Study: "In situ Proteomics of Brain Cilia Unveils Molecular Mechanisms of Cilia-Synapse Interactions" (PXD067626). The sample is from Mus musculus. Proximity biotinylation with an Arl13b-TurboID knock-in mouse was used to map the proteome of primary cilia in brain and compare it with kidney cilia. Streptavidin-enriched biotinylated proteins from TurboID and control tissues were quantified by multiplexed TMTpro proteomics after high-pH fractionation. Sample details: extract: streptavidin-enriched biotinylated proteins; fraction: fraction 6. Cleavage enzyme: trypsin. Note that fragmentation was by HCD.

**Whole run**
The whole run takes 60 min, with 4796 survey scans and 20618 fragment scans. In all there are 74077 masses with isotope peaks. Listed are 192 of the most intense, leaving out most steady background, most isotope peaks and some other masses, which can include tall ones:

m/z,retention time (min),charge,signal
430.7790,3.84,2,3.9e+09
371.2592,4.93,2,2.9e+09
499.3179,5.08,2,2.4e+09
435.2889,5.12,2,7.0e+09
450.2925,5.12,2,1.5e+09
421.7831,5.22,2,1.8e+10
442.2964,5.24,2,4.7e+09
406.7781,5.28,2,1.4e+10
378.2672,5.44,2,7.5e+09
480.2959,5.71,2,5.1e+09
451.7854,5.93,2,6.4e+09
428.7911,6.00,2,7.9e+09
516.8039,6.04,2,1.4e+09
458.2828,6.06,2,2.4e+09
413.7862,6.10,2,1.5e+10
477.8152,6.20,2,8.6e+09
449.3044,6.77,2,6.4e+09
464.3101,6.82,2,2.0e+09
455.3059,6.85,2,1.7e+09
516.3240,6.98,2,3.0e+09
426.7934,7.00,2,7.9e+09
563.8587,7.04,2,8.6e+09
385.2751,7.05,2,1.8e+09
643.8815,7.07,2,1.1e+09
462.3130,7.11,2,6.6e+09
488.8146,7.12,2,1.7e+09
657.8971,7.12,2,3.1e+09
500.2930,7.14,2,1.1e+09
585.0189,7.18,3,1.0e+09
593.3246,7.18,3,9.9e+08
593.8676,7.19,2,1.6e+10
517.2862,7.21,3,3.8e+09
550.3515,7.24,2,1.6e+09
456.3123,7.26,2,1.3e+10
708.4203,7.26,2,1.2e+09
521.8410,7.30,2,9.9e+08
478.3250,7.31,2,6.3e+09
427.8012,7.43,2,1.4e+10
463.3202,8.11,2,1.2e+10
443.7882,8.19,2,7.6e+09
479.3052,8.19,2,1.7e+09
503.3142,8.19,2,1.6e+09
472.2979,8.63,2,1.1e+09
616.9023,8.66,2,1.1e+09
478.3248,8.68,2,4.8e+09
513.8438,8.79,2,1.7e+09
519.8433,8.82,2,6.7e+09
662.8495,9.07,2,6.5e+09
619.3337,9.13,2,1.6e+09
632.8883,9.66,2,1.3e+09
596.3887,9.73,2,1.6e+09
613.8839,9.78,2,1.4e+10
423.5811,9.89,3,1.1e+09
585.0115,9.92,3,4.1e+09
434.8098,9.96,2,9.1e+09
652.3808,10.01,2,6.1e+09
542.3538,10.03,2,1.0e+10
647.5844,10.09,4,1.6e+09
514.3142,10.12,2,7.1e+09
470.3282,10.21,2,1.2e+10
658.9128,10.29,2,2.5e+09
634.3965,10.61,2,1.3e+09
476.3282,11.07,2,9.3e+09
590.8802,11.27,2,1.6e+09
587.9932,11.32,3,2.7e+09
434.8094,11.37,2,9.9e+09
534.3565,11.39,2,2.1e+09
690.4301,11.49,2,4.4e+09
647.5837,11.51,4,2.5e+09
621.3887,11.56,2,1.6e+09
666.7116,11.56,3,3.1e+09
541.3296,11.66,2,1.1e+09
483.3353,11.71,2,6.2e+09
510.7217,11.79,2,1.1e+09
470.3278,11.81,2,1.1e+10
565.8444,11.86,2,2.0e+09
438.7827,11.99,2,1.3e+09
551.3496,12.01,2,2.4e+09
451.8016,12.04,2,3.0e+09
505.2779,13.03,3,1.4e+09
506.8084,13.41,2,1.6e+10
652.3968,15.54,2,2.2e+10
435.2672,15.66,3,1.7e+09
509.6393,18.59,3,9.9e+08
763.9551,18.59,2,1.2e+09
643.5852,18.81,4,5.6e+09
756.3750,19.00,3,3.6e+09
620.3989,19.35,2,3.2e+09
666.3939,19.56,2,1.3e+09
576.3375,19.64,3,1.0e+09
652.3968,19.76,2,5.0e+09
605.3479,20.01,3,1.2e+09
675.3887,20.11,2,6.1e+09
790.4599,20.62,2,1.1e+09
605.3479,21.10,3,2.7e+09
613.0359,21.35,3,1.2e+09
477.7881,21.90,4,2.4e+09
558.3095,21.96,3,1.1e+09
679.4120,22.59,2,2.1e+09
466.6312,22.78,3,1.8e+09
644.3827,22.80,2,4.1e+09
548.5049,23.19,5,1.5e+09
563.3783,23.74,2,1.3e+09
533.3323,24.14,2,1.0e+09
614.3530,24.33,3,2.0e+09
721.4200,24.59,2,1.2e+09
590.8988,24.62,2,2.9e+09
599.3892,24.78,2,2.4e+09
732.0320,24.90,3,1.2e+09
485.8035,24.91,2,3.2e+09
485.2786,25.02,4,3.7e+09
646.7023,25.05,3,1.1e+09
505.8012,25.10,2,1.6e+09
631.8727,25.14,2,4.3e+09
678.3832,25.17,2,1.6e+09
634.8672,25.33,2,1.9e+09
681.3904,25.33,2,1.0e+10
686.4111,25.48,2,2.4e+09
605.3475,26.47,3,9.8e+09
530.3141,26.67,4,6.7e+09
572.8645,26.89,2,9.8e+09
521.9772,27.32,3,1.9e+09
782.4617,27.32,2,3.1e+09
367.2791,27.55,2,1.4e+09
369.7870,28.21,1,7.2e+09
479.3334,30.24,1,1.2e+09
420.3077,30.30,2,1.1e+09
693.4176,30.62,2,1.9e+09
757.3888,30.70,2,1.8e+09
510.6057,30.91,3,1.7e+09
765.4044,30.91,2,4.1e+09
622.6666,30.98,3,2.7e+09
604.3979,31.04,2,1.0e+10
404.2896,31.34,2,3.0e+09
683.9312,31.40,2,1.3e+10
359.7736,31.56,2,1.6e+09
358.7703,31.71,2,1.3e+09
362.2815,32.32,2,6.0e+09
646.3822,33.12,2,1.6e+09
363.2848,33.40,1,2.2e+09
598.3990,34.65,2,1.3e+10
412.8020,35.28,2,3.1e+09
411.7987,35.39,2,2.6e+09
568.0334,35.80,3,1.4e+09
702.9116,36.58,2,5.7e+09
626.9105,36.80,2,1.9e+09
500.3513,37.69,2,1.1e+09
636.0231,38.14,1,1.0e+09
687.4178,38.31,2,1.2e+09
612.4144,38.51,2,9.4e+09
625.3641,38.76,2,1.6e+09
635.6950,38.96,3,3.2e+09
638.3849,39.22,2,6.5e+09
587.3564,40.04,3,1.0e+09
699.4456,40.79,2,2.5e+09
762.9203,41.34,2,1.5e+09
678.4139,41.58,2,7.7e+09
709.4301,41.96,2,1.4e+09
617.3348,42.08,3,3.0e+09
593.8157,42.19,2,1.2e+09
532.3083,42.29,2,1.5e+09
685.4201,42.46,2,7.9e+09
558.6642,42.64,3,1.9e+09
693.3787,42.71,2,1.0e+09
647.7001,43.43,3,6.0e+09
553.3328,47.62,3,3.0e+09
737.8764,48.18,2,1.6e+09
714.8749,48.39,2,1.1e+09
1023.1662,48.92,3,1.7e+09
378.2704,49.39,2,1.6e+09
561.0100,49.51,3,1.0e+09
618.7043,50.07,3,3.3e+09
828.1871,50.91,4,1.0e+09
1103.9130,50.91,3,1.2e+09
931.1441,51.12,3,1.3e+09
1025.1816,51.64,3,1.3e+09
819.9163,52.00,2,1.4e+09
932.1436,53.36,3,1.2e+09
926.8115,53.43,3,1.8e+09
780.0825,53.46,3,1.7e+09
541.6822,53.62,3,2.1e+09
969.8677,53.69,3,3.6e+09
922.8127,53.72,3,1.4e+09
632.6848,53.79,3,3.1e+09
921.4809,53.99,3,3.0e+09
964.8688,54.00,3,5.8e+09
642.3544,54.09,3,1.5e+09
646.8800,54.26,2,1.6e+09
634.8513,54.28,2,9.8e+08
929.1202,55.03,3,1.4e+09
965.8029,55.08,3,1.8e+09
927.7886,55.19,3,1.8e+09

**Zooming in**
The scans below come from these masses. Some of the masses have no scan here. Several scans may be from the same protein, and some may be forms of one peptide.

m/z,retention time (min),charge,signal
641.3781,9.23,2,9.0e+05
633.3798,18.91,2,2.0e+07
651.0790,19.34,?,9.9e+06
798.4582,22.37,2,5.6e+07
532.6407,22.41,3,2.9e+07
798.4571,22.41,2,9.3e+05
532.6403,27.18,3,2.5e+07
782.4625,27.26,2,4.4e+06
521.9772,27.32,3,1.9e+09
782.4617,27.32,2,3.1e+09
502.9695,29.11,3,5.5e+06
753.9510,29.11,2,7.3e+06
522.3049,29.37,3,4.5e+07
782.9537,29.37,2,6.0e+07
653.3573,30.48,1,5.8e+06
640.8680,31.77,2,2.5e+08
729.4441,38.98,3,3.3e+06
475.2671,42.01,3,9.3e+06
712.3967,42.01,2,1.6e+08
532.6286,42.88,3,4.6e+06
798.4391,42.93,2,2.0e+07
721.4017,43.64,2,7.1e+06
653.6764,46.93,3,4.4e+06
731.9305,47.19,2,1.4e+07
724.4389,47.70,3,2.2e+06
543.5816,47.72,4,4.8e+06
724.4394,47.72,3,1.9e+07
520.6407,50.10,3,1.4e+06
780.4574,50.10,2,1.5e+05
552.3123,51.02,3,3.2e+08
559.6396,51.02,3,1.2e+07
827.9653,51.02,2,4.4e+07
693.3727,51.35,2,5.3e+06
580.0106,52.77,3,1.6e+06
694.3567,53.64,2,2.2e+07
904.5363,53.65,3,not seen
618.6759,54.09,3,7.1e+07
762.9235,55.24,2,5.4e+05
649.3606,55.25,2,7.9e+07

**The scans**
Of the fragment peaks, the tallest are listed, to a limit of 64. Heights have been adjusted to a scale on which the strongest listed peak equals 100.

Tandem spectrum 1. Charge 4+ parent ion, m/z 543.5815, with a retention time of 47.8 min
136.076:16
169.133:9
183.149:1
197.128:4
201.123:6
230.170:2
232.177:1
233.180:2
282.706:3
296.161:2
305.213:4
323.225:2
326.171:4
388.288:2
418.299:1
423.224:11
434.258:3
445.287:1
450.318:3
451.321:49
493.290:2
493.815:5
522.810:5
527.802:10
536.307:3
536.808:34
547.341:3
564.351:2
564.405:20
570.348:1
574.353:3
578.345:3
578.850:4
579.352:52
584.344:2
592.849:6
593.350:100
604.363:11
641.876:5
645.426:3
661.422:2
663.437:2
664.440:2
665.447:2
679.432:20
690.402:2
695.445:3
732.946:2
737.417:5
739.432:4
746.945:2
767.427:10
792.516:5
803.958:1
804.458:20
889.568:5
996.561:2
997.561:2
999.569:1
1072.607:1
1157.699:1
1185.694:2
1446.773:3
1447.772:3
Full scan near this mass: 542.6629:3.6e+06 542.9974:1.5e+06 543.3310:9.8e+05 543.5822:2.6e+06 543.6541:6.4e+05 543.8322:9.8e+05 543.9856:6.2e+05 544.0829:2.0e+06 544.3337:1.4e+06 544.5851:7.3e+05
Sequences that fit:
1. (+304.21)-IEGRPGASLPPLN(+0.98)LK(+304.21) [99%]
Protein: Pyruvate carboxylase, mitochondrial (Pc, Q05920)
Fragment assignments:
  593.350 b9²⁺
  451.321 y1
  536.808 b8²⁺
  679.432 y3
  564.405 y2
  804.458 b13²⁺
  423.224 internal PPLN(+0.98)
  604.363 b3
  527.802 b8-H2O²⁺
  201.123 internal SL
  493.815 y6²⁺
  792.516 y4
  889.568 y5
  641.876 b10²⁺
  326.171 internal PLN(+0.98)
  305.213 intact tag
  547.341 b2
  536.307 internal PPLN(+0.98)L
  282.706 y2²⁺
  584.344 b9-H2O²⁺
  746.945 b12²⁺
  661.422 y3-H2O
  690.402 b11²⁺
  493.290 b7²⁺
  1185.694 b9
  1157.699 a9
  418.299 b1
  1072.607 b8
  445.287 y5²⁺

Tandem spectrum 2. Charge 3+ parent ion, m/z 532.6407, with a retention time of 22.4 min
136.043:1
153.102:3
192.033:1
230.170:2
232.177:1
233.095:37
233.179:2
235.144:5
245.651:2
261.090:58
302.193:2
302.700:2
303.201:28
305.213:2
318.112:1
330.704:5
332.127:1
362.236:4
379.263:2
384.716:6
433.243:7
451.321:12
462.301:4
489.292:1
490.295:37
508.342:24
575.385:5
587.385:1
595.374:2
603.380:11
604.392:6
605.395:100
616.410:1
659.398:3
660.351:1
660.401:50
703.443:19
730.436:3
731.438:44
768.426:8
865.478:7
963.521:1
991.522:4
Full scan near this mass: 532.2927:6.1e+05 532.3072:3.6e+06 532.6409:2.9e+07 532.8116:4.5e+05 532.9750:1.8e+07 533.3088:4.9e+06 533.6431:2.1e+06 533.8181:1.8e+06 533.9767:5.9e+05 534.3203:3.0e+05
Sequences that fit:
1. (+304.21)-GQIGAPM(+31.99)PGK(+304.21) [90%]
Protein: Pyruvate carboxylase, mitochondrial (Pc, Q05920)
Fragment assignments:
  605.395 y3
  261.090 internal PM(+31.99)
  660.401 b4
  731.438 b5
  233.095 internal PM(+31.99)-CO
  490.295 b2
  303.201 y3²⁺
  508.342 y2
  703.443 a5
  451.321 y1
  603.380 b3
  768.426 y4
  433.243 y5²⁺
  865.478 y5
  384.716 y4²⁺
  575.385 a3
  462.301 a2
  991.522 b7
  362.236 b1
  305.213 intact tag
  318.112 internal M(+31.99)PG
  332.127 internal APM(+31.99)
  587.385 y3-H2O
  963.521 a7

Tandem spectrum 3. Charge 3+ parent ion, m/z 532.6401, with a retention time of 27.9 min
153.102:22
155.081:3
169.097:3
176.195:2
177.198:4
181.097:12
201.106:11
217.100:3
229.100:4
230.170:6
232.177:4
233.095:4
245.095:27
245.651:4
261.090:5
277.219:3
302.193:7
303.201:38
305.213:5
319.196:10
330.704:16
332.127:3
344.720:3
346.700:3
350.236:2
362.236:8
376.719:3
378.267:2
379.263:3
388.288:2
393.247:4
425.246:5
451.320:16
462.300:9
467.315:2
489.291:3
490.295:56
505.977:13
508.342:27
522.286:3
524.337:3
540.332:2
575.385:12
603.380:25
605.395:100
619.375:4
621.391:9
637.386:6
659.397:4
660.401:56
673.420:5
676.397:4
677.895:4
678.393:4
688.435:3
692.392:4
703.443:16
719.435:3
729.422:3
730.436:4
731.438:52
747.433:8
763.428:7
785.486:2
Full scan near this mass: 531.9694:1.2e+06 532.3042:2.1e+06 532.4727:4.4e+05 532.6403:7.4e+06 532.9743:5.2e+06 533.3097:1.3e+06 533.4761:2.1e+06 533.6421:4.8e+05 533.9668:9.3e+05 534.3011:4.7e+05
Sequences that fit: not identified

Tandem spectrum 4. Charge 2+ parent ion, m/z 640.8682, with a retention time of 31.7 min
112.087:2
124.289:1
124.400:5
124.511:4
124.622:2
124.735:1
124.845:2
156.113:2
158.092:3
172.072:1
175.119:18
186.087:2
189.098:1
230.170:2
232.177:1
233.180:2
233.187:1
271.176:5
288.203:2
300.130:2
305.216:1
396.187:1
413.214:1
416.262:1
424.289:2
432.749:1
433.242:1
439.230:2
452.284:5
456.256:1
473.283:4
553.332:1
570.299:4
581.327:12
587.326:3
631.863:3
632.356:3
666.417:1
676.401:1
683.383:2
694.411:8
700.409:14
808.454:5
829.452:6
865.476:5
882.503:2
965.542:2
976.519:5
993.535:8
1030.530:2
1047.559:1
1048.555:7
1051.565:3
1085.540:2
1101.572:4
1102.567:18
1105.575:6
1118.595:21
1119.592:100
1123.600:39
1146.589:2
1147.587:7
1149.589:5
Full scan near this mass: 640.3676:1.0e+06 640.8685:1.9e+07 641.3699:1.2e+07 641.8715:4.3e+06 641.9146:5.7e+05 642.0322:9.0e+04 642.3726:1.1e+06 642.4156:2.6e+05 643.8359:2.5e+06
Sequences that fit:
1. (+304.21)-FELNGQLR [99%]
Protein: Pyruvate carboxylase, mitochondrial (Pc, Q05920)
Fragment assignments:
  175.119 y1
  700.409 y6
  581.327 b2
  993.535 b6
  694.411 b3
  829.452 y7
  808.454 b4
  865.476 b5
  452.284 b1
  271.176 y2-NH3
  473.283 y4
  570.299 y5-NH3
  632.356 precursor-NH3²⁺
  158.092 y1-NH3
  587.326 y5
  631.863 precursor-H2O²⁺
  424.289 a1
  965.542 a6
  683.383 y6-NH3
  288.203 y2
  300.130 internal NGQ
  112.087 R-NH3 immonium
  413.214 internal LNGQ
  305.216 intact tag
  456.256 y4-NH3
  666.417 a3
  553.332 a2
  676.401 b3-H2O
  416.262 y3

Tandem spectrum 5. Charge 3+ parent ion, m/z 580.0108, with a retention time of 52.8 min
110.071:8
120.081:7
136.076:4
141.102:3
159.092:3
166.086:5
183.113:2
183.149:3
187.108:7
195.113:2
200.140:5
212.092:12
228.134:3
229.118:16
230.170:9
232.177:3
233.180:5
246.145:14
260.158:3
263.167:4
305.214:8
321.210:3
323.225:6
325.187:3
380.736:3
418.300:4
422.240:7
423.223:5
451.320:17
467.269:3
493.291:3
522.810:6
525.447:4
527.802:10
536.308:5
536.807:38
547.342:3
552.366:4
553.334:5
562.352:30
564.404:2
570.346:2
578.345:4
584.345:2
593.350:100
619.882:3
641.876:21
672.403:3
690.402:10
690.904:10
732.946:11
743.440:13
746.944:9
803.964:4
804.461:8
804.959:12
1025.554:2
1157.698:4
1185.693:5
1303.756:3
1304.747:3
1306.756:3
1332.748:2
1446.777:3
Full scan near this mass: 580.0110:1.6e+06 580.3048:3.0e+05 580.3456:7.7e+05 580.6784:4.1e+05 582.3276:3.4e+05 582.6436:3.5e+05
Against scan 1, the neutral mass is about 433.29 Da lighter. The peaks in common include scan 1's b2, b7²⁺, b8²⁺, b9, b9²⁺, b10²⁺, b11²⁺ and b12²⁺. Shifted by that mass: that scan's y3 to 246.145 (y2 here).
Sequences that fit:
1. (+304.21)-IEGRPGASLPPLNL [99%]
Protein: Pyruvate carboxylase, mitochondrial (Pc, Q05920)
Fragment assignments:
  593.350 b9²⁺
  536.807 b8²⁺
  641.876 b10²⁺
  229.118 y2-NH3
  246.145 y2
  743.440 b4-NH3
  690.904 b11²⁺ 13C
  527.802 b8-H2O²⁺
  690.402 b11²⁺
  746.944 b12²⁺
  305.214 intact tag
  422.240 internal PPLN
  553.334 y5
  536.308 y5-NH3
  1185.693 b9
  1157.698 a9
  418.300 b1
  803.964 b13²⁺
  325.187 internal PLN
  228.134 y2-H2O
  493.291 b7²⁺
  380.736 b4²⁺
  547.342 b2
  195.113 internal PP
  584.345 b9-H2O²⁺

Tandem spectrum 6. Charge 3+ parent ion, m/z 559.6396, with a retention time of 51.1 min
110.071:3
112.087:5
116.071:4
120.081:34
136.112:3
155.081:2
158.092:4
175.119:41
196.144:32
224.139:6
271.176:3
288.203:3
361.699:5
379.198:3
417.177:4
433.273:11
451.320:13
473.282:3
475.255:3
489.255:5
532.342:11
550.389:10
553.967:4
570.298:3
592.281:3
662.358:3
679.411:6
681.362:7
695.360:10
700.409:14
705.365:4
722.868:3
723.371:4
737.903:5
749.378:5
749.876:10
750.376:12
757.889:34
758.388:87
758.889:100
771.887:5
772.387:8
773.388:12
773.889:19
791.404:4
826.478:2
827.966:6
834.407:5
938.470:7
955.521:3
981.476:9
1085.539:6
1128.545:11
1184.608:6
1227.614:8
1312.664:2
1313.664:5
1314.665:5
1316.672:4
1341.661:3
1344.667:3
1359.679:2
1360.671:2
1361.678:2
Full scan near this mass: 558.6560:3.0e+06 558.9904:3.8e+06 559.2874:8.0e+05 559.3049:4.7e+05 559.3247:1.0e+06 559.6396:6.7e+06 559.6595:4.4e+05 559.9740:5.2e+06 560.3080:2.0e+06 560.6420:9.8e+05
Compared with scan 4, this peptide measures about 396.18 Da heavier. The peaks in common include scan 4's y1, y2, y4 and y6.
Sequences that fit:
1. (+304.21)-QVFFELNGQLR with a sodium ion in place of a proton (+21.982 Da) (unlocalised) [90%]
Protein: Pyruvate carboxylase, mitochondrial (Pc, Q05920)
Fragment assignments:
  175.119 y1
  120.081 F immonium
  700.409 y6
  433.273 b1
  532.342 b2
  1128.545 y9-NH3
  981.476 y8-NH3
  1227.614 y10-NH3
  679.411 b3
  834.407 y7-NH3
  112.087 R-NH3 immonium
  158.092 y1-NH3
  553.967 precursor-NH3³⁺
  473.282 y4
  288.203 y2
  271.176 y2-NH3
  570.298 y5-NH3
  826.478 b4

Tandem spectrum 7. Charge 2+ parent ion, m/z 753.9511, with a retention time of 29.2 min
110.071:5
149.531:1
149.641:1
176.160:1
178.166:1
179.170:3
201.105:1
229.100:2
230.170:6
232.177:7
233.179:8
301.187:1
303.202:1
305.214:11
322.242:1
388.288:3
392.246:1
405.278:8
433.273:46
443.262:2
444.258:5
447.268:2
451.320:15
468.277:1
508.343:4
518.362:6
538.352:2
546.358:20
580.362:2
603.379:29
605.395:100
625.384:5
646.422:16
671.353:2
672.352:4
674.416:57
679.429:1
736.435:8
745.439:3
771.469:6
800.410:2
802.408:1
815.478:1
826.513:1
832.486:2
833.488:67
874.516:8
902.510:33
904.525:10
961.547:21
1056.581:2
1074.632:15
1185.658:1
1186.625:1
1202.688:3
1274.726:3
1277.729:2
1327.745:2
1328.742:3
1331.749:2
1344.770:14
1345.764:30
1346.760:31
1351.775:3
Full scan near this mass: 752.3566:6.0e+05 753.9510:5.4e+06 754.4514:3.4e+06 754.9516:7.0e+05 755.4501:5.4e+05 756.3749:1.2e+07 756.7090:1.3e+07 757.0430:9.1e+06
Relative to scan 2, this peptide measures about 89.01 Da lighter. The peaks in common include scan 2's y1, y2 and y3. Moved by the same mass: scan 2's b7 to 902.510 (b6 here).
Sequences that fit:
1. (+304.21)-QIGAPMPGK(+304.21) [99%]
Protein: Pyruvate carboxylase, mitochondrial (Pc, Q05920)
Fragment assignments:
  605.395 y3
  833.488 y5
  674.416 b4
  433.273 b1
  902.510 b6
  603.379 b3
  961.547 y7
  546.358 b2
  646.422 a4
  451.320 y1
  1074.632 y8
  305.214 intact tag
  904.525 y6
  736.435 y4
  405.278 a1
  874.516 a6
  518.362 a2
  771.469 b5
  444.258 y6-NH3²⁺
  508.343 y2
  745.439 precursor-NH3²⁺
  1056.581 b8
  229.100 internal PM
  201.105 internal PM-CO

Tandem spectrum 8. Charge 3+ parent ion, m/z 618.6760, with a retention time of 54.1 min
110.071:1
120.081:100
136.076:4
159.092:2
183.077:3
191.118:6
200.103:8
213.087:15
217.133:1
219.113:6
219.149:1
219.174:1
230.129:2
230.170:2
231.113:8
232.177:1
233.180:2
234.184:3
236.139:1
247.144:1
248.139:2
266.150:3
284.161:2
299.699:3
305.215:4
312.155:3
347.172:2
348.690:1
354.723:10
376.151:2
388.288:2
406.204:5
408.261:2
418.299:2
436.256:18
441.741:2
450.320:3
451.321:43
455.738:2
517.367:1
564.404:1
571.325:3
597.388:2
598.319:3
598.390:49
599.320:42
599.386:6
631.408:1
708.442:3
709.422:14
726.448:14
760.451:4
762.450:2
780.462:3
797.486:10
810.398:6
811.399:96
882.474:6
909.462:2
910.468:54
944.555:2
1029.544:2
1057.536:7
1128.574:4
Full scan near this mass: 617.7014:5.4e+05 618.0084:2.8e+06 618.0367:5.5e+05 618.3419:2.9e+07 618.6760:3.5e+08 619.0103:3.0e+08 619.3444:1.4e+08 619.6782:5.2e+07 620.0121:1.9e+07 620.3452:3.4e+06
Sequences that fit:
1. (+304.21)-MYPDVFAQFK(+304.21) [99%]
Protein: Pyruvate carboxylase, mitochondrial (Pc, Q05920)
Fragment assignments:
  120.081 F immonium
  811.399 b4
  910.468 b5
  598.390 y2
  451.321 y1
  599.320 b2
  436.256 b1
  213.087 internal PD
  709.422 y3-NH3
  726.448 y3
  797.486 y4
  200.103 internal AQ
  1057.536 b6
  882.474 a5
  191.118 internal FA-CO
  219.113 internal FA
  305.215 intact tag
  1128.574 b7
  136.076 Y immonium
  312.155 internal PDV
  571.325 a2
  780.462 y4-NH3
  299.699 y2²⁺
  708.442 y3-H2O
  944.555 y5
  347.172 internal FAQ
  408.261 a1
  376.151 internal YPD
  1029.544 a6
  219.149 internal VF-CO
  247.144 internal VF

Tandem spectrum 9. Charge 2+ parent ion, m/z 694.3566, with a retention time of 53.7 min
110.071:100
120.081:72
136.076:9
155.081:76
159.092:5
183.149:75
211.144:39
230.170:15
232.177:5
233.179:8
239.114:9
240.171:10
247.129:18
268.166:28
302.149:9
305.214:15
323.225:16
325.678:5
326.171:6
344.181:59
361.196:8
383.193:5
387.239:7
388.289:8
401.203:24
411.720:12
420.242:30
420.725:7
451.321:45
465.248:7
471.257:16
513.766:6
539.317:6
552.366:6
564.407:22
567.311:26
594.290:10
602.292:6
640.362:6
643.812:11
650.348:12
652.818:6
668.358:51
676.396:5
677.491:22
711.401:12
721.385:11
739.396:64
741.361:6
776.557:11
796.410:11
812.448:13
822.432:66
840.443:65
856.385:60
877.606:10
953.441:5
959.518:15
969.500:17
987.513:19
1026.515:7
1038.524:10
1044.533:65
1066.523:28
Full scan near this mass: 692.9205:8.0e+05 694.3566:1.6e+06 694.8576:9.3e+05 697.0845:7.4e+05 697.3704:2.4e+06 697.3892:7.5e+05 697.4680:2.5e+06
Sequences that fit:
1. (+304.21)-DFTATFGPLD [99%]
Protein: Pyruvate carboxylase, mitochondrial (Pc, Q05920)
Fragment assignments:
  155.081 internal GP
  183.149 internal PL-CO
  120.081 F immonium
  822.432 b5-H2O
  840.443 b5
  1044.533 b7
  739.396 b4
  344.181 y3
  668.358 b3
  211.144 internal PL
  420.242 b1
  268.166 internal GPL
  567.311 b2
  401.203 y4
  987.513 b6
  247.129 y2
  969.500 b6-H2O
  305.214 intact tag
  959.518 a6
  812.448 a5
  650.348 b3-H2O
  711.401 a4
  721.385 b4-H2O
  302.149 internal FGP
  1026.515 b7-H2O
  640.362 a3
  326.171 y3-H2O
  539.317 a2
  383.193 y4-H2O

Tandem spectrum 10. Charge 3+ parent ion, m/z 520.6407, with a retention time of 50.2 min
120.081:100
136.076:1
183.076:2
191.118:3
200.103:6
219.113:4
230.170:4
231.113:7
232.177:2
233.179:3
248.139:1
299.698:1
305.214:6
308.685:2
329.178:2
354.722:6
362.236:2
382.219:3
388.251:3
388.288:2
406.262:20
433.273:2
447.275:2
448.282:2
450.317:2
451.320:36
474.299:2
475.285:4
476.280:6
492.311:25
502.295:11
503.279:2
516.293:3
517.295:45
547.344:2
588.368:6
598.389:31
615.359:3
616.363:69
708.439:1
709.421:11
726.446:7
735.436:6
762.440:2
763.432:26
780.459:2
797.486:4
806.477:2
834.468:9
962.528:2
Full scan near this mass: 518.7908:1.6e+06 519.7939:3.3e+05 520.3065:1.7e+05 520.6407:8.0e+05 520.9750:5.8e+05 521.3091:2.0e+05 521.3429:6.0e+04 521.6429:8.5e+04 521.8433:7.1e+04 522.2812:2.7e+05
Compared with scan 8, this peptide measures about 294.11 Da lighter. Recurring here: that scan's y1, y2, y2²⁺, y3 and y4. Shifted by that mass: scan 8's b4 to 517.295 (b2 here), b5 to 616.363 (b3 here), b6 to 763.432 (b4 here), b7 to 834.468 (b5 here).
Sequences that fit:
1. (+304.21)-PDVFAQFK(+304.21) [99%]
Protein: Pyruvate carboxylase, mitochondrial (Pc, Q05920)
Fragment assignments:
  120.081 F immonium
  616.363 b3
  517.295 b2
  451.320 y1
  598.389 y2
  763.432 b4
  709.421 y3-NH3
  834.468 b5
  726.446 y3
  588.368 a3
  305.214 intact tag
  200.103 internal AQ
  735.436 a4
  797.486 y4
  219.113 internal FA
  191.118 internal FA-CO
  780.459 y4-NH3
  962.528 b6
  806.477 a5
  299.698 y2²⁺
  708.439 y3-H2O

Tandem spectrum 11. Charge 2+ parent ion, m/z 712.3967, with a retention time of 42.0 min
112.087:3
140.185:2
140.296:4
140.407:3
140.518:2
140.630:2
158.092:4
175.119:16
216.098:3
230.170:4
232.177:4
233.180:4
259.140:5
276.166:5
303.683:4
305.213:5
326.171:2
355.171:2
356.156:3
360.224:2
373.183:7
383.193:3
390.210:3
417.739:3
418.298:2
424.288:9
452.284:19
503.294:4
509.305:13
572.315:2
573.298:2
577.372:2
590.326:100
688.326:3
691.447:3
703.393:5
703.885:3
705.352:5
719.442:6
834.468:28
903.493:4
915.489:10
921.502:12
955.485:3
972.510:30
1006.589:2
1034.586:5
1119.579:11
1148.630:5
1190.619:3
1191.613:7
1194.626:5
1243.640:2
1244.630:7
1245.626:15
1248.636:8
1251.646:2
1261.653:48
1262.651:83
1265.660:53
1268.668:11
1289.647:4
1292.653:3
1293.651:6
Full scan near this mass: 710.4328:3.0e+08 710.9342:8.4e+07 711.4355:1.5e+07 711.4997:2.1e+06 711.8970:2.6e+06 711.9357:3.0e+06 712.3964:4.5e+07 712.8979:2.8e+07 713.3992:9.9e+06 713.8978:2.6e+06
Sequences that fit:
1. (+304.21)-FGPLDSLNTR [99%]
Protein: Pyruvate carboxylase, mitochondrial (Pc, Q05920)
Fragment assignments:
  590.326 y5
  972.510 y9
  834.468 b5
  452.284 b1
  175.119 y1
  509.305 b2
  921.502 b6
  915.489 y8
  424.288 a1
  373.183 y3-NH3
  719.442 b4
  1034.586 b7
  703.393 precursor-H2O²⁺
  305.213 intact tag
  705.352 y6
  276.166 y2
  1148.630 b8
  259.140 y2-NH3
  903.493 b6-H2O
  503.294 y4
  158.092 y1-NH3
  383.193 internal GPLD
  390.210 y3
  955.485 y9-NH3
  688.326 y6-NH3
  703.885 precursor-NH3²⁺
  112.087 R-NH3 immonium
  216.098 internal NT
  691.447 a4
  326.171 internal PLD
  573.298 y5-NH3
  572.315 y5-H2O
  1006.589 a7

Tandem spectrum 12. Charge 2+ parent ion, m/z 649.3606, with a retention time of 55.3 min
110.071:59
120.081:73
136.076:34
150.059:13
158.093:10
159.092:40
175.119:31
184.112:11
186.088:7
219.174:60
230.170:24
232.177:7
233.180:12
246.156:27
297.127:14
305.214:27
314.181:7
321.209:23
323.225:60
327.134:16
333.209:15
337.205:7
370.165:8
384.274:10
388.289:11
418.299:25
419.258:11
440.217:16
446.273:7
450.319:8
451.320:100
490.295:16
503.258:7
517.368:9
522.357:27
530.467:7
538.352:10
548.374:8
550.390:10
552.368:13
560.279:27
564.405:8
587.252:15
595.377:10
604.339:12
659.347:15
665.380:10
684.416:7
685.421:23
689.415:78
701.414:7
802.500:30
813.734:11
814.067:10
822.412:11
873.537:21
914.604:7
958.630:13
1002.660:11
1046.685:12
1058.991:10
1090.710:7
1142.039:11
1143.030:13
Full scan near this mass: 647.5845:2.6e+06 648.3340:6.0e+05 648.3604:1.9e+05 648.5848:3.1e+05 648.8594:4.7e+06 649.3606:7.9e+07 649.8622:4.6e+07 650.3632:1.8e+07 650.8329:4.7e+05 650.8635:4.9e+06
Sequences that fit:
1. (+304.21)-IVGDLAQFM [99%]
Protein: Pyruvate carboxylase, mitochondrial (Pc, Q05920)
Fragment assignments:
  689.415 b4
  120.081 F immonium
  802.500 b5
  305.214 intact tag
  418.299 b1
  873.537 b6
  297.127 y2
  150.059 y1
  517.368 b2

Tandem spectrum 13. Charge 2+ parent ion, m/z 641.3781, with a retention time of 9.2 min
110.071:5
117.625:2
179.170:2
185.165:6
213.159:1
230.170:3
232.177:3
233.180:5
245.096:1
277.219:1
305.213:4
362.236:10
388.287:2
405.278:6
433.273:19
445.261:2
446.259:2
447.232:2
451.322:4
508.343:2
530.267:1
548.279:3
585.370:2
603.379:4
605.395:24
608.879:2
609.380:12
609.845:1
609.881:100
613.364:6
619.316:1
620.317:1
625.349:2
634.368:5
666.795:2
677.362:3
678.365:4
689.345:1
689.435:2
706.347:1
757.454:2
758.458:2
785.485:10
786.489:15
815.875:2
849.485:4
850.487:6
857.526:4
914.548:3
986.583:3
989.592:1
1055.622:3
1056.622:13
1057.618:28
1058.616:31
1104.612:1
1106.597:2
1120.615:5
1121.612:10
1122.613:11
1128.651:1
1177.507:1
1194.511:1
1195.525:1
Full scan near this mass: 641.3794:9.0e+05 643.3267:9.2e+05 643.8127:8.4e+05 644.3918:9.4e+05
Relative to scan 7, the neutral mass is about 225.15 Da lighter. Recurring here: scan 7's y1, y2 and y3. Shifted by that mass: scan 7's b6 to 677.362 (b4 here), y8 to 849.485 (y5 here).
Sequences that fit:
1. (+304.21)-GAPM(+15.99)PGK(+304.21) [80%]
2. (+304.21)-GAP(+15.99)MPGK(+304.21) [15%]
Same sequence; the site is what is uncertain.
Protein: Pyruvate carboxylase, mitochondrial (Pc, Q05920)
Fragment assignments under the best match:
  605.395 y3
  433.273 b2
  609.380 precursor-CH4SO²⁺
  785.485 y5-CH4SO
  362.236 b1
  405.278 a2
  613.364 b4-CH4SO
  451.322 y1
  305.213 intact tag
  849.485 y5
  677.362 b4
  508.343 y2

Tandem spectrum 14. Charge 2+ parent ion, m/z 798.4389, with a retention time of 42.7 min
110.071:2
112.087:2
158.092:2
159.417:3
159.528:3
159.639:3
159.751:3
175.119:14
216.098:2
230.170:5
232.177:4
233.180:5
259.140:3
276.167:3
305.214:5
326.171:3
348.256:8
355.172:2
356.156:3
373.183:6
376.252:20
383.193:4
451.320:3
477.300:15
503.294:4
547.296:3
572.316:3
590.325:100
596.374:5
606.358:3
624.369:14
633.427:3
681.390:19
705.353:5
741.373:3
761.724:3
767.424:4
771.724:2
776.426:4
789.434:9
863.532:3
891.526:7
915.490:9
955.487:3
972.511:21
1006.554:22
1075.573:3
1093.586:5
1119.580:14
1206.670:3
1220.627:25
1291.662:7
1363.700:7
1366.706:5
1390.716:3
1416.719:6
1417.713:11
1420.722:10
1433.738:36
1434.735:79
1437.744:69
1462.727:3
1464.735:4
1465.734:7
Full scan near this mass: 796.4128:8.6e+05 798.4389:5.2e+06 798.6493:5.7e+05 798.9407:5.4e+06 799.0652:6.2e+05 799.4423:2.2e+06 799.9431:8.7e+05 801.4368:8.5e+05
Relative to scan 11, this peptide measures about 172.08 Da heavier. The peaks in common include that scan's y1, y2, y4, y5, y6, y8 and y9. Shifted by that mass: scan 11's b1 to 624.369 (b3 here), b2 to 681.390 (b4 here), b4 to 891.526 (b6 here), b5 to 1006.554 (b7 here), b6 to 1093.586 (b8 here).
Sequences that fit:
1. (+304.21)-ATFGPLDSLNTR [99%]
Protein: Pyruvate carboxylase, mitochondrial (Pc, Q05920)
Fragment assignments:
  590.325 y5
  1220.627 y11
  1006.554 b7
  972.511 y9
  376.252 b1
  681.390 b4
  477.300 b2
  1119.580 y10
  624.369 b3
  175.119 y1
  915.490 y8
  789.434 precursor-H2O²⁺
  348.256 a1
  891.526 b6
  373.183 y3-NH3
  705.353 y6
  305.214 intact tag
  1093.586 b8
  596.374 a3
  383.193 internal GPLD
  503.294 y4
  276.167 y2
  259.140 y2-NH3
  1075.573 b8-H2O
  1206.670 b9
  572.316 y5-H2O
  326.171 internal PLD
  606.358 b3-H2O
  955.487 y9-NH3
  863.532 a6
  112.087 R-NH3 immonium
  216.098 internal NT
  158.092 y1-NH3

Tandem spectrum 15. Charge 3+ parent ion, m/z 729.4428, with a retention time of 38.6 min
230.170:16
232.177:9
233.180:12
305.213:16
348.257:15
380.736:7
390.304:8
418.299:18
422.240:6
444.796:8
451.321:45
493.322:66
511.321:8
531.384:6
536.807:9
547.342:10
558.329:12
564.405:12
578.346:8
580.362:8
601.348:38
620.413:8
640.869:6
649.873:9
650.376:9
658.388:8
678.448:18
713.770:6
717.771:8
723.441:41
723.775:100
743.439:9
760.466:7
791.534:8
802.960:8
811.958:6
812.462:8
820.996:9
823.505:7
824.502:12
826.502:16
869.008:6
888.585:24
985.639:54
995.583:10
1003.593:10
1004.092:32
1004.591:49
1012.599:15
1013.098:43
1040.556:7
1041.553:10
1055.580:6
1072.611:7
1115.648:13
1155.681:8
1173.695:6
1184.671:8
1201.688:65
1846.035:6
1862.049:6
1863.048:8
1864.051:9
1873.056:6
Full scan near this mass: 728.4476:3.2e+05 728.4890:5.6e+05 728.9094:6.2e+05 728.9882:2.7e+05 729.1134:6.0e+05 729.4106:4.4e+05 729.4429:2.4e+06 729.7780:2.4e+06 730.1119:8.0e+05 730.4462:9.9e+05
Sequences that fit: no reliable match

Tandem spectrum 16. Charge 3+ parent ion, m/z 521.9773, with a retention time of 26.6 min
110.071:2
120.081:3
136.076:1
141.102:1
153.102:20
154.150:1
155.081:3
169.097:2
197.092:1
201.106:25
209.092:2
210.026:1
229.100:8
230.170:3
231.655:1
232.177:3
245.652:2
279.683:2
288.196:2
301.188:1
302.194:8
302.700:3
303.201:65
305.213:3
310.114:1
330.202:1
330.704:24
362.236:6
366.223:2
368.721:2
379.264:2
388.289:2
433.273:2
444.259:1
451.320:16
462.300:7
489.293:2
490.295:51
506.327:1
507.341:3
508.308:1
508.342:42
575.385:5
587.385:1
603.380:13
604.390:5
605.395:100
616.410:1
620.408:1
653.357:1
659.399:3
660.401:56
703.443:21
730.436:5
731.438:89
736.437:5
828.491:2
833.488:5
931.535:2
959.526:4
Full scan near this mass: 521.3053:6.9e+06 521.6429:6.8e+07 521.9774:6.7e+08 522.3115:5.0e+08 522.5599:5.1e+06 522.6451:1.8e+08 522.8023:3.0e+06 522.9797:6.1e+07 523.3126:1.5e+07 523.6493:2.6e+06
Compared with scan 2, this peptide measures about 31.99 Da lighter. Shared peaks include that scan's b2, b3, b4, b5, y1, y2, y3 and y3²⁺. Shifted by that mass, divided by the ion's charge: that scan's b7 to 959.526, y4 to 736.437, y4²⁺ to 368.721, y5 to 833.488.
Sequences that fit:
1. (+304.21)-GQIGAPMPGK(+304.21) [99%]
Protein: Pyruvate carboxylase, mitochondrial (Pc, Q05920)
Fragment assignments:
  605.395 y3
  731.438 b5
  303.201 y3²⁺
  660.401 b4
  490.295 b2
  508.342 y2
  201.106 internal PM-CO
  703.443 a5
  451.320 y1
  603.380 b3
  229.100 internal PM
  462.300 a2
  362.236 b1
  736.437 y4
  833.488 y5
  575.385 a3
  959.526 b7
  305.213 intact tag
  155.081 internal PG
  828.491 b6
  368.721 y4²⁺
  931.535 a7
  169.097 internal AP
  587.385 y3-H2O
  141.102 internal AP-CO

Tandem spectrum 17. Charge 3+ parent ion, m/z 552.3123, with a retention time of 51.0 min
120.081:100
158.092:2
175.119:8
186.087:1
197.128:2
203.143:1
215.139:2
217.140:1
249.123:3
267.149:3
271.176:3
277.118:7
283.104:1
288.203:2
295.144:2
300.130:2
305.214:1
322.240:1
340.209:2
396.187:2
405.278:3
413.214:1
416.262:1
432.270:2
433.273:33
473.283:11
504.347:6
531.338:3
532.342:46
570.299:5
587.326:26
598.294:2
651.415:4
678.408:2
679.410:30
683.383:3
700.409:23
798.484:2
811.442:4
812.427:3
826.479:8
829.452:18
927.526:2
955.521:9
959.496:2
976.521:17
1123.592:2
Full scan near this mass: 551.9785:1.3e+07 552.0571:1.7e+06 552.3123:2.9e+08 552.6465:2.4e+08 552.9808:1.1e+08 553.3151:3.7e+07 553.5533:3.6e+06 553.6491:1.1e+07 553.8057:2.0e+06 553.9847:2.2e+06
Against scan 6, this peptide measures about 21.98 Da lighter. Recurring here: scan 6's b1, b2, b3, b4, y1, y2, y4 and y6.
Sequences that fit:
1. (+304.21)-QVFFELNGQLR [99%]
Protein: Pyruvate carboxylase, mitochondrial (Pc, Q05920)
Fragment assignments:
  120.081 F immonium
  532.342 b2
  433.273 b1
  679.410 b3
  587.326 y5
  700.409 y6
  829.452 y7
  976.521 y8
  473.283 y4
  955.521 b5
  175.119 y1
  826.479 b4
  277.118 internal FE
  504.347 a2
  570.299 y5-NH3
  651.415 a3
  811.442 y7-H2O
  267.149 internal FF-CO
  249.123 internal FE-CO
  683.383 y6-NH3
  271.176 y2-NH3
  812.427 y7-NH3
  405.278 a1
  288.203 y2
  959.496 y8-NH3
  798.484 a4
  300.130 internal NGQ
  1123.592 y9
  927.526 a5
  295.144 internal FF
  158.092 y1-NH3
  416.262 y3
  305.214 intact tag
  186.087 internal GQ
  413.214 internal LNGQ

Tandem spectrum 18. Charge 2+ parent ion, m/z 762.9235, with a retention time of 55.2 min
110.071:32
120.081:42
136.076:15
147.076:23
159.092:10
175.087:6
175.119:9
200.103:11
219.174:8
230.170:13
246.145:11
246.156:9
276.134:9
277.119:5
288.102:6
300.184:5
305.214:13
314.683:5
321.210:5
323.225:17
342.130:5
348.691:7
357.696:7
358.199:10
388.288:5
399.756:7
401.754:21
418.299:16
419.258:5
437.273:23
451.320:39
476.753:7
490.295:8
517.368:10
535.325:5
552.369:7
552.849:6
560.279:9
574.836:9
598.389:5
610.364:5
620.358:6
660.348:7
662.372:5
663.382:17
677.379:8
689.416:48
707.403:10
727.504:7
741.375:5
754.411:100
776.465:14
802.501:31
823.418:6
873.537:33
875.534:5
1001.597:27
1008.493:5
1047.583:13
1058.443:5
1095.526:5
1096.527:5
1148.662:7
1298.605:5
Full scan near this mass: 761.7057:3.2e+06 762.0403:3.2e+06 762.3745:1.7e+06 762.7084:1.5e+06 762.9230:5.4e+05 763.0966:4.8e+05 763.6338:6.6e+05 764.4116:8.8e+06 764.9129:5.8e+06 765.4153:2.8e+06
Compared with scan 12, this peptide measures about 227.13 Da heavier. Recurring here: scan 12's b1, b2, b4, b5 and b6.
Sequences that fit:
1. (+304.21)-IVGDLAQFMVQ [99%]
Protein: Pyruvate carboxylase, mitochondrial (Pc, Q05920)
Fragment assignments:
  754.411 precursor-NH3²⁺
  689.416 b4
  120.081 F immonium
  873.537 b6
  802.501 b5
  1001.597 b7
  147.076 y1
  418.299 b1
  305.214 intact tag
  246.145 y2
  200.103 internal AQ
  517.368 b2
  276.134 internal QF
  1148.662 b8

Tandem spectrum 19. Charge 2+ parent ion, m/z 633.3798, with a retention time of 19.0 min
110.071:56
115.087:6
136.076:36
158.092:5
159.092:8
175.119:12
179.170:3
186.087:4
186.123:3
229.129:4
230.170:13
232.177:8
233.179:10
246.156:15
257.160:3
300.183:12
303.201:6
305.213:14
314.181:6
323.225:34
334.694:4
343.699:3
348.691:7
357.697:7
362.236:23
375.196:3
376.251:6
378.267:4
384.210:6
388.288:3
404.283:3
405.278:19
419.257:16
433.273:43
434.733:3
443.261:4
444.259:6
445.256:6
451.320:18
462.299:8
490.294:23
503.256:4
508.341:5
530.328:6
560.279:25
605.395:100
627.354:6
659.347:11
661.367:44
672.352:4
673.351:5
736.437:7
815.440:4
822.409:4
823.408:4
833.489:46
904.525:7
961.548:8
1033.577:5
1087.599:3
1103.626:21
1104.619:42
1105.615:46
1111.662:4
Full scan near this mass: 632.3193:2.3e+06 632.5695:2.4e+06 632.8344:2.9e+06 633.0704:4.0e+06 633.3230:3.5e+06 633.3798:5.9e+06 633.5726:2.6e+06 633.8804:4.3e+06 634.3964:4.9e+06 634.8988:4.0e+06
Against scan 7, this peptide measures about 241.14 Da lighter. The peaks in common include that scan's y1, y2, y3, y4, y5 and y6. Moved by the same mass: scan 7's b3 to 362.236 (b1 here), b4 to 433.273 (b2 here), b5 to 530.328 (b3 here), b6 to 661.367 (b4 here), b8 to 815.440 (b6 here).
Sequences that fit:
1. (+304.21)-GAPMPGK(+304.21) [99%]
Protein: Pyruvate carboxylase, mitochondrial (Pc, Q05920)
Fragment assignments:
  605.395 y3
  833.489 y5
  661.367 b4
  433.273 b2
  362.236 b1
  405.278 a2
  451.320 y1
  305.213 intact tag
  904.525 y6
  736.437 y4
  530.328 b3
  508.341 y2
  815.440 b6

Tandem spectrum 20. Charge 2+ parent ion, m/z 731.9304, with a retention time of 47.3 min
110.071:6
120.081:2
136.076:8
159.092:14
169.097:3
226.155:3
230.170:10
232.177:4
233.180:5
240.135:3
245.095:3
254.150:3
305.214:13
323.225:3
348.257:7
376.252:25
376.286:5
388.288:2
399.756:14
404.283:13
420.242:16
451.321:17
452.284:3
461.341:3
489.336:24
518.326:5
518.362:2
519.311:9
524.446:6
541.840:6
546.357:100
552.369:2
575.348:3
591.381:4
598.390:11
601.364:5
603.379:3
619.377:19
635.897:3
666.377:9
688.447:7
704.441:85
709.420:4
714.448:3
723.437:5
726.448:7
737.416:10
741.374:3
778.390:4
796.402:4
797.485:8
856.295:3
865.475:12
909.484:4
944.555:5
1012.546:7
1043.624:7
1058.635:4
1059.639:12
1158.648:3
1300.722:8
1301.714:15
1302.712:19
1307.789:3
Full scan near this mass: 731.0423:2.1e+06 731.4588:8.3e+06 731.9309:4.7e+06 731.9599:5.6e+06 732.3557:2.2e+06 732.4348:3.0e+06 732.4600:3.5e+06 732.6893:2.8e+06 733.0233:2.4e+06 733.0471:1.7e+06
Relative to scan 10, this peptide measures about 97.05 Da lighter. Recurring here: scan 10's y1, y2, y3 and y4. Shifted by that mass: scan 10's b2 to 420.242 (b1 here), b3 to 519.311 (b2 here), b4 to 666.377 (b3 here), b5 to 737.416 (b4 here), b6 to 865.475 (b5 here).
Sequences that fit:
1. (+304.21)-DVFAQFK(+304.21) [99%]
Protein: Pyruvate carboxylase, mitochondrial (Pc, Q05920)
Fragment assignments:
  451.321 y1
  420.242 b1
  305.214 intact tag
  865.475 b5
  598.390 y2
  737.416 b4
  519.311 b2
  666.377 b3
  797.485 y4
  726.448 y3
  1043.624 y6
  1012.546 b6
  944.555 y5
  709.420 y3-NH3
  120.081 F immonium

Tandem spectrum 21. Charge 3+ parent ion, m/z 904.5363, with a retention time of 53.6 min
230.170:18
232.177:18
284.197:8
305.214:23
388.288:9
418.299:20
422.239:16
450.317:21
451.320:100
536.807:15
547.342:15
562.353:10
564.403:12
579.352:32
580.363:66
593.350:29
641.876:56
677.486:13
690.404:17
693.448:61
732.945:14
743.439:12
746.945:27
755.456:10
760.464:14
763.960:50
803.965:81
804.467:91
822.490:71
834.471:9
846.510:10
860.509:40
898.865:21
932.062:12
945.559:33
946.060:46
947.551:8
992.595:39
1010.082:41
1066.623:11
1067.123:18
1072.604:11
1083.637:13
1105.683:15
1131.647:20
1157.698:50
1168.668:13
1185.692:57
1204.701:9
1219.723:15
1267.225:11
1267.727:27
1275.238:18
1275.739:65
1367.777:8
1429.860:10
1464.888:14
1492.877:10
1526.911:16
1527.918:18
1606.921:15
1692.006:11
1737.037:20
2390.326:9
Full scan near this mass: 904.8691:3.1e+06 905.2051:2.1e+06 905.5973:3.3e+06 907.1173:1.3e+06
Compared with scan 5, this peptide measures about 973.58 Da heavier. The peaks in common include that scan's b2, b8²⁺, b9, b9²⁺, b10²⁺, b11²⁺, b12²⁺ and b13²⁺. Moved by the same mass: scan 5's y2 to 1219.723 (y7 here), y5 to 1526.911 (y10 here).
Sequences that fit:
1. (+304.21)-IEGRPGASLPPLNLK(+42.01)ELEK(+304.21) [90%]
Protein: Pyruvate carboxylase, mitochondrial (Pc, Q05920)
Fragment assignments:
  451.320 y1
  804.467 b13²⁺ 13C
  803.965 b13²⁺
  822.490 y4
  580.363 y2
  693.448 y3
  1185.692 b9
  641.876 b10²⁺
  763.960 y10²⁺
  1157.698 a9
  946.060 b15²⁺ 13C
  1010.082 b16²⁺
  860.509 b14²⁺
  992.595 y5
  945.559 b15²⁺
  593.350 b9²⁺
  746.945 b12²⁺
  305.214 intact tag
  898.865 precursor-NH3³⁺
  418.299 b1
  1067.123 b17²⁺ 13C
  1527.918 y10 13C
  690.404 b11²⁺
  1526.911 y10
  422.239 internal PPLN
  1105.683 y6
  547.342 b2
  1219.723 y7
  1606.921 b13
  536.807 b8²⁺
  1464.888 a12
  760.464 b4
  1168.668 b9-NH3
  743.439 b4-NH3
  1072.604 b8
  1066.623 b17²⁺
  1429.860 y9
  562.353 y2-H2O
  1492.877 b12
  284.197 internal LK(+42.01)

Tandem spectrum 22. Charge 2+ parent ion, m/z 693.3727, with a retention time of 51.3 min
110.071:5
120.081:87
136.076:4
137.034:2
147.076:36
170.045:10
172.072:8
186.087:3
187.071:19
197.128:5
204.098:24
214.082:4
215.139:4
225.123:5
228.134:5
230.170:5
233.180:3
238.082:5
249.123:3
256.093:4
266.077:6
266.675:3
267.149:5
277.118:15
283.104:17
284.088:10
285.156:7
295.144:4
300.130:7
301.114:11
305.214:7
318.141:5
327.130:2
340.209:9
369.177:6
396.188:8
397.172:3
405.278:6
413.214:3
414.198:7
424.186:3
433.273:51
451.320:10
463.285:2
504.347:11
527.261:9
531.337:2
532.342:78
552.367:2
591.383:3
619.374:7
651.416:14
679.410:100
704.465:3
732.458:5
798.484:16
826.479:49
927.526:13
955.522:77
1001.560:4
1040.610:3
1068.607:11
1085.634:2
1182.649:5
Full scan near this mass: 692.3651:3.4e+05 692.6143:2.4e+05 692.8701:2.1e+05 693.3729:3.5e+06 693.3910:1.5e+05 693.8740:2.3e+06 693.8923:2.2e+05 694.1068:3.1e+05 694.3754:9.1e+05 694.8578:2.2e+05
Compared with scan 17, this peptide measures about 269.18 Da lighter. Recurring here: scan 17's b1, b2, b3, b4 and b5. Shifted by that mass: that scan's y3 to 147.076 (y1 here), y4 to 204.098 (y2 here), y5 to 318.141 (y3 here).
Sequences that fit:
1. (+304.21)-QVFFELNGQ [99%]
Protein: Pyruvate carboxylase, mitochondrial (Pc, Q05920)
Fragment assignments:
  679.410 b3
  120.081 F immonium
  532.342 b2
  955.522 b5
  433.273 b1
  826.479 b4
  147.076 y1
  204.098 y2
  187.071 y2-NH3
  798.484 a4
  277.118 internal FE
  651.416 a3
  927.526 a5
  301.114 y3-NH3
  1068.607 b6
  504.347 a2
  172.072 internal NG
  305.214 intact tag
  285.156 internal LNG
  414.198 y4-NH3
  300.130 y3-H2O
  405.278 a1
  267.149 internal FF-CO
  1182.649 b7
  228.134 internal LN
  318.141 y3
  295.144 internal FF
  413.214 y4-H2O
  186.087 y2-H2O
  424.186 internal FFE
  1040.610 a6
  249.123 internal FE-CO

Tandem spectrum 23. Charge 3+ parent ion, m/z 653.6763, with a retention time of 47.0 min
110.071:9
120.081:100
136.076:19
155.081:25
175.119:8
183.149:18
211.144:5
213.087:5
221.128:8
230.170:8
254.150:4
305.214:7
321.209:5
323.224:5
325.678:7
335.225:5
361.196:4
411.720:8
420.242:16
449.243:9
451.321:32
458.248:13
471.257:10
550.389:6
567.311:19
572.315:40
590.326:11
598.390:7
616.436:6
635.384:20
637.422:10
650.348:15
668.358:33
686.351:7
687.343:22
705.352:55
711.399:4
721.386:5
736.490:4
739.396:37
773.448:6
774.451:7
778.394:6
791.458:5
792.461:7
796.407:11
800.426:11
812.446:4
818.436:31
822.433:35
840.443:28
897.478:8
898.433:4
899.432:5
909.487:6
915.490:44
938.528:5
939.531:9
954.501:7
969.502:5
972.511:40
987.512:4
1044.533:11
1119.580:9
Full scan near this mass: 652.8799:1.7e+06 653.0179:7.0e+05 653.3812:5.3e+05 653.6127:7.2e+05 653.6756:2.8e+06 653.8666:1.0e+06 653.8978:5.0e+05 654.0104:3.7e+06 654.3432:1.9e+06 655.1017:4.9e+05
Compared with scan 14, this peptide measures about 363.14 Da heavier. The peaks in common include scan 14's y1, y5, y6, y8, y9 and y10. Shifted by that mass: scan 14's b1 to 739.396 (b4 here), b2 to 840.443 (b5 here), b3 to 987.512 (b6 here), b4 to 1044.533 (b7 here).
Sequences that fit:
1. (+304.21)-DFTATFGPLDSLNTR [99%]
Protein: Pyruvate carboxylase, mitochondrial (Pc, Q05920)
Fragment assignments:
  120.081 F immonium
  705.352 y6
  915.490 y8
  972.511 y9
  572.315 y5-H2O
  739.396 b4
  822.433 b5-H2O
  668.358 b3
  818.436 y7
  840.443 b5
  155.081 internal GP
  687.343 y6-H2O
  567.311 b2
  183.149 internal PL-CO
  420.242 b1
  650.348 b3-H2O
  458.248 y8²⁺
  590.326 y5
  800.426 y7-H2O
  1044.533 b7
  449.243 y8-H2O²⁺
  1119.580 y10
  175.119 y1
  897.478 y8-H2O
  305.214 intact tag
  954.501 y9-H2O
  969.502 b6-H2O
  211.144 internal PL
  721.386 b4-H2O
  711.399 a4
  812.446 a5
  987.512 b6

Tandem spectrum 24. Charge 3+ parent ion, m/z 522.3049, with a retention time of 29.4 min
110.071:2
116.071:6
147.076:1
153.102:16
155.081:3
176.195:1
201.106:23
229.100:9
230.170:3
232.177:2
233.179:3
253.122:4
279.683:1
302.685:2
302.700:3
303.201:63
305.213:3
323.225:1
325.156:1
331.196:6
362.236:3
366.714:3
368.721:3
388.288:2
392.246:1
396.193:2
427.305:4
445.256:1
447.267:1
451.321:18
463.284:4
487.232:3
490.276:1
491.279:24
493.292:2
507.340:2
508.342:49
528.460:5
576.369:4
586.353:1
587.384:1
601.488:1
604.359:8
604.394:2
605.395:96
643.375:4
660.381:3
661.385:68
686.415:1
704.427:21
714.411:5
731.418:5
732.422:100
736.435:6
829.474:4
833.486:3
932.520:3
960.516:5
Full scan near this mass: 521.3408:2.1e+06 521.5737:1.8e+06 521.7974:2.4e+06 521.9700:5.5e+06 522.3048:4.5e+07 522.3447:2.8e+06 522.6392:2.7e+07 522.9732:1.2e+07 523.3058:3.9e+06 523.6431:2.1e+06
Against scan 16, the neutral mass is about 0.98 Da heavier. Shared peaks include scan 16's b1, y1, y2, y3, y3²⁺, y4, y4²⁺ and y5. Moved by the same mass: that scan's b2 to 491.279, b3 to 604.359, b4 to 661.385, b5 to 732.422, b6 to 829.474.
Sequences that fit:
1. (+304.21)-GQ(+0.98)IGAPMPGK(+304.21) [99%]
Protein: Pyruvate carboxylase, mitochondrial (Pc, Q05920)
Fragment assignments:
  732.422 b5
  605.395 y3
  661.385 b4
  303.201 y3²⁺
  508.342 y2
  491.279 b2
  201.106 internal PM-CO
  704.427 a5
  451.321 y1
  229.100 internal PM
  604.359 b3
  736.435 y4
  714.411 b5-H2O
  960.516 b7
  643.375 b4-H2O
  576.369 a3
  829.474 b6
  463.284 a2
  305.213 intact tag
  155.081 internal PG
  362.236 b1
  932.520 a7
  833.486 y5
  368.721 y4²⁺
  587.384 y3-H2O
  586.353 b3-H2O

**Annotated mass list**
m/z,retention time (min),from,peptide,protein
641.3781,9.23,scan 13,(+304.21)-GAPM(+15.99)PGK(+304.21) (site uncertain),Pc
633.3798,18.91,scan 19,(+304.21)-GAPMPGK(+304.21),Pc
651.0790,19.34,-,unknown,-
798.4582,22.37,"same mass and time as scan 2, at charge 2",(+304.21)-GQIGAPM(+31.99)PGK(+304.21),Pc
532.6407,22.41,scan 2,(+304.21)-GQIGAPM(+31.99)PGK(+304.21),Pc
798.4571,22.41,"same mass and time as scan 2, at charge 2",(+304.21)-GQIGAPM(+31.99)PGK(+304.21),Pc
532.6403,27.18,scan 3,unknown,-
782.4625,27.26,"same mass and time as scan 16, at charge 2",(+304.21)-GQIGAPMPGK(+304.21),Pc
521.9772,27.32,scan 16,(+304.21)-GQIGAPMPGK(+304.21),Pc
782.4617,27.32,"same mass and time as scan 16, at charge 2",(+304.21)-GQIGAPMPGK(+304.21),Pc
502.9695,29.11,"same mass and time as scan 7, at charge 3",(+304.21)-QIGAPMPGK(+304.21),Pc
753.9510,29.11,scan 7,(+304.21)-QIGAPMPGK(+304.21),Pc
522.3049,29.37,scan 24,(+304.21)-GQ(+0.98)IGAPMPGK(+304.21),Pc
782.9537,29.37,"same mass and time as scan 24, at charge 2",(+304.21)-GQ(+0.98)IGAPMPGK(+304.21),Pc
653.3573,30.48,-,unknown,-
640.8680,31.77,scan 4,(+304.21)-FELNGQLR,Pc
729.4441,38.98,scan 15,unknown,-
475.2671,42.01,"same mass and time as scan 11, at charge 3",(+304.21)-FGPLDSLNTR,Pc
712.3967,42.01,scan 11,(+304.21)-FGPLDSLNTR,Pc
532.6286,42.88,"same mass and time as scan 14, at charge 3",(+304.21)-ATFGPLDSLNTR,Pc
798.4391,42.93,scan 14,(+304.21)-ATFGPLDSLNTR,Pc
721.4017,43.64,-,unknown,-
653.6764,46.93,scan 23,(+304.21)-DFTATFGPLDSLNTR,Pc
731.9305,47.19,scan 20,(+304.21)-DVFAQFK(+304.21),Pc
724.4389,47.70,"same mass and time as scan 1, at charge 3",(+304.21)-IEGRPGASLPPLN(+0.98)LK(+304.21),Pc
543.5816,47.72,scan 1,(+304.21)-IEGRPGASLPPLN(+0.98)LK(+304.21),Pc
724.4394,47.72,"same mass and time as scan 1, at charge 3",(+304.21)-IEGRPGASLPPLN(+0.98)LK(+304.21),Pc
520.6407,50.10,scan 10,(+304.21)-PDVFAQFK(+304.21),Pc
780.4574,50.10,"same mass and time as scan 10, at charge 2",(+304.21)-PDVFAQFK(+304.21),Pc
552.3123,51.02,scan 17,(+304.21)-QVFFELNGQLR,Pc
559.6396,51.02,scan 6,"(+304.21)-QVFFELNGQLR, carrying a sodium ion in place of a proton (+21.982 Da) at an undetermined site",Pc
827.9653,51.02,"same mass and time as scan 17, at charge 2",(+304.21)-QVFFELNGQLR,Pc
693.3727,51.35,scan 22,(+304.21)-QVFFELNGQ,Pc
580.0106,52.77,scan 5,(+304.21)-IEGRPGASLPPLNL,Pc
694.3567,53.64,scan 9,(+304.21)-DFTATFGPLD,Pc
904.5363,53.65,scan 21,(+304.21)-IEGRPGASLPPLNLK(+42.01)ELEK(+304.21),Pc
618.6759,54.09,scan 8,(+304.21)-MYPDVFAQFK(+304.21),Pc
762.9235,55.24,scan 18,(+304.21)-IVGDLAQFMVQ,Pc
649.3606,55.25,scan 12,(+304.21)-IVGDLAQFM,Pc

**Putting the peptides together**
- Scans 1, 2, 4, 5, 6, 7, 8, 9, 10, 11, 12, 13, 14, 16, 17, 18, 19, 20, 21, 22, 23 and 24: 18 peptides of Pyruvate carboxylase, mitochondrial (Pc, Q05920). These scans cover residues 913-923, 974-992, 1012-1036, 1075-1085 and 1110-1119 of its 1178 residues.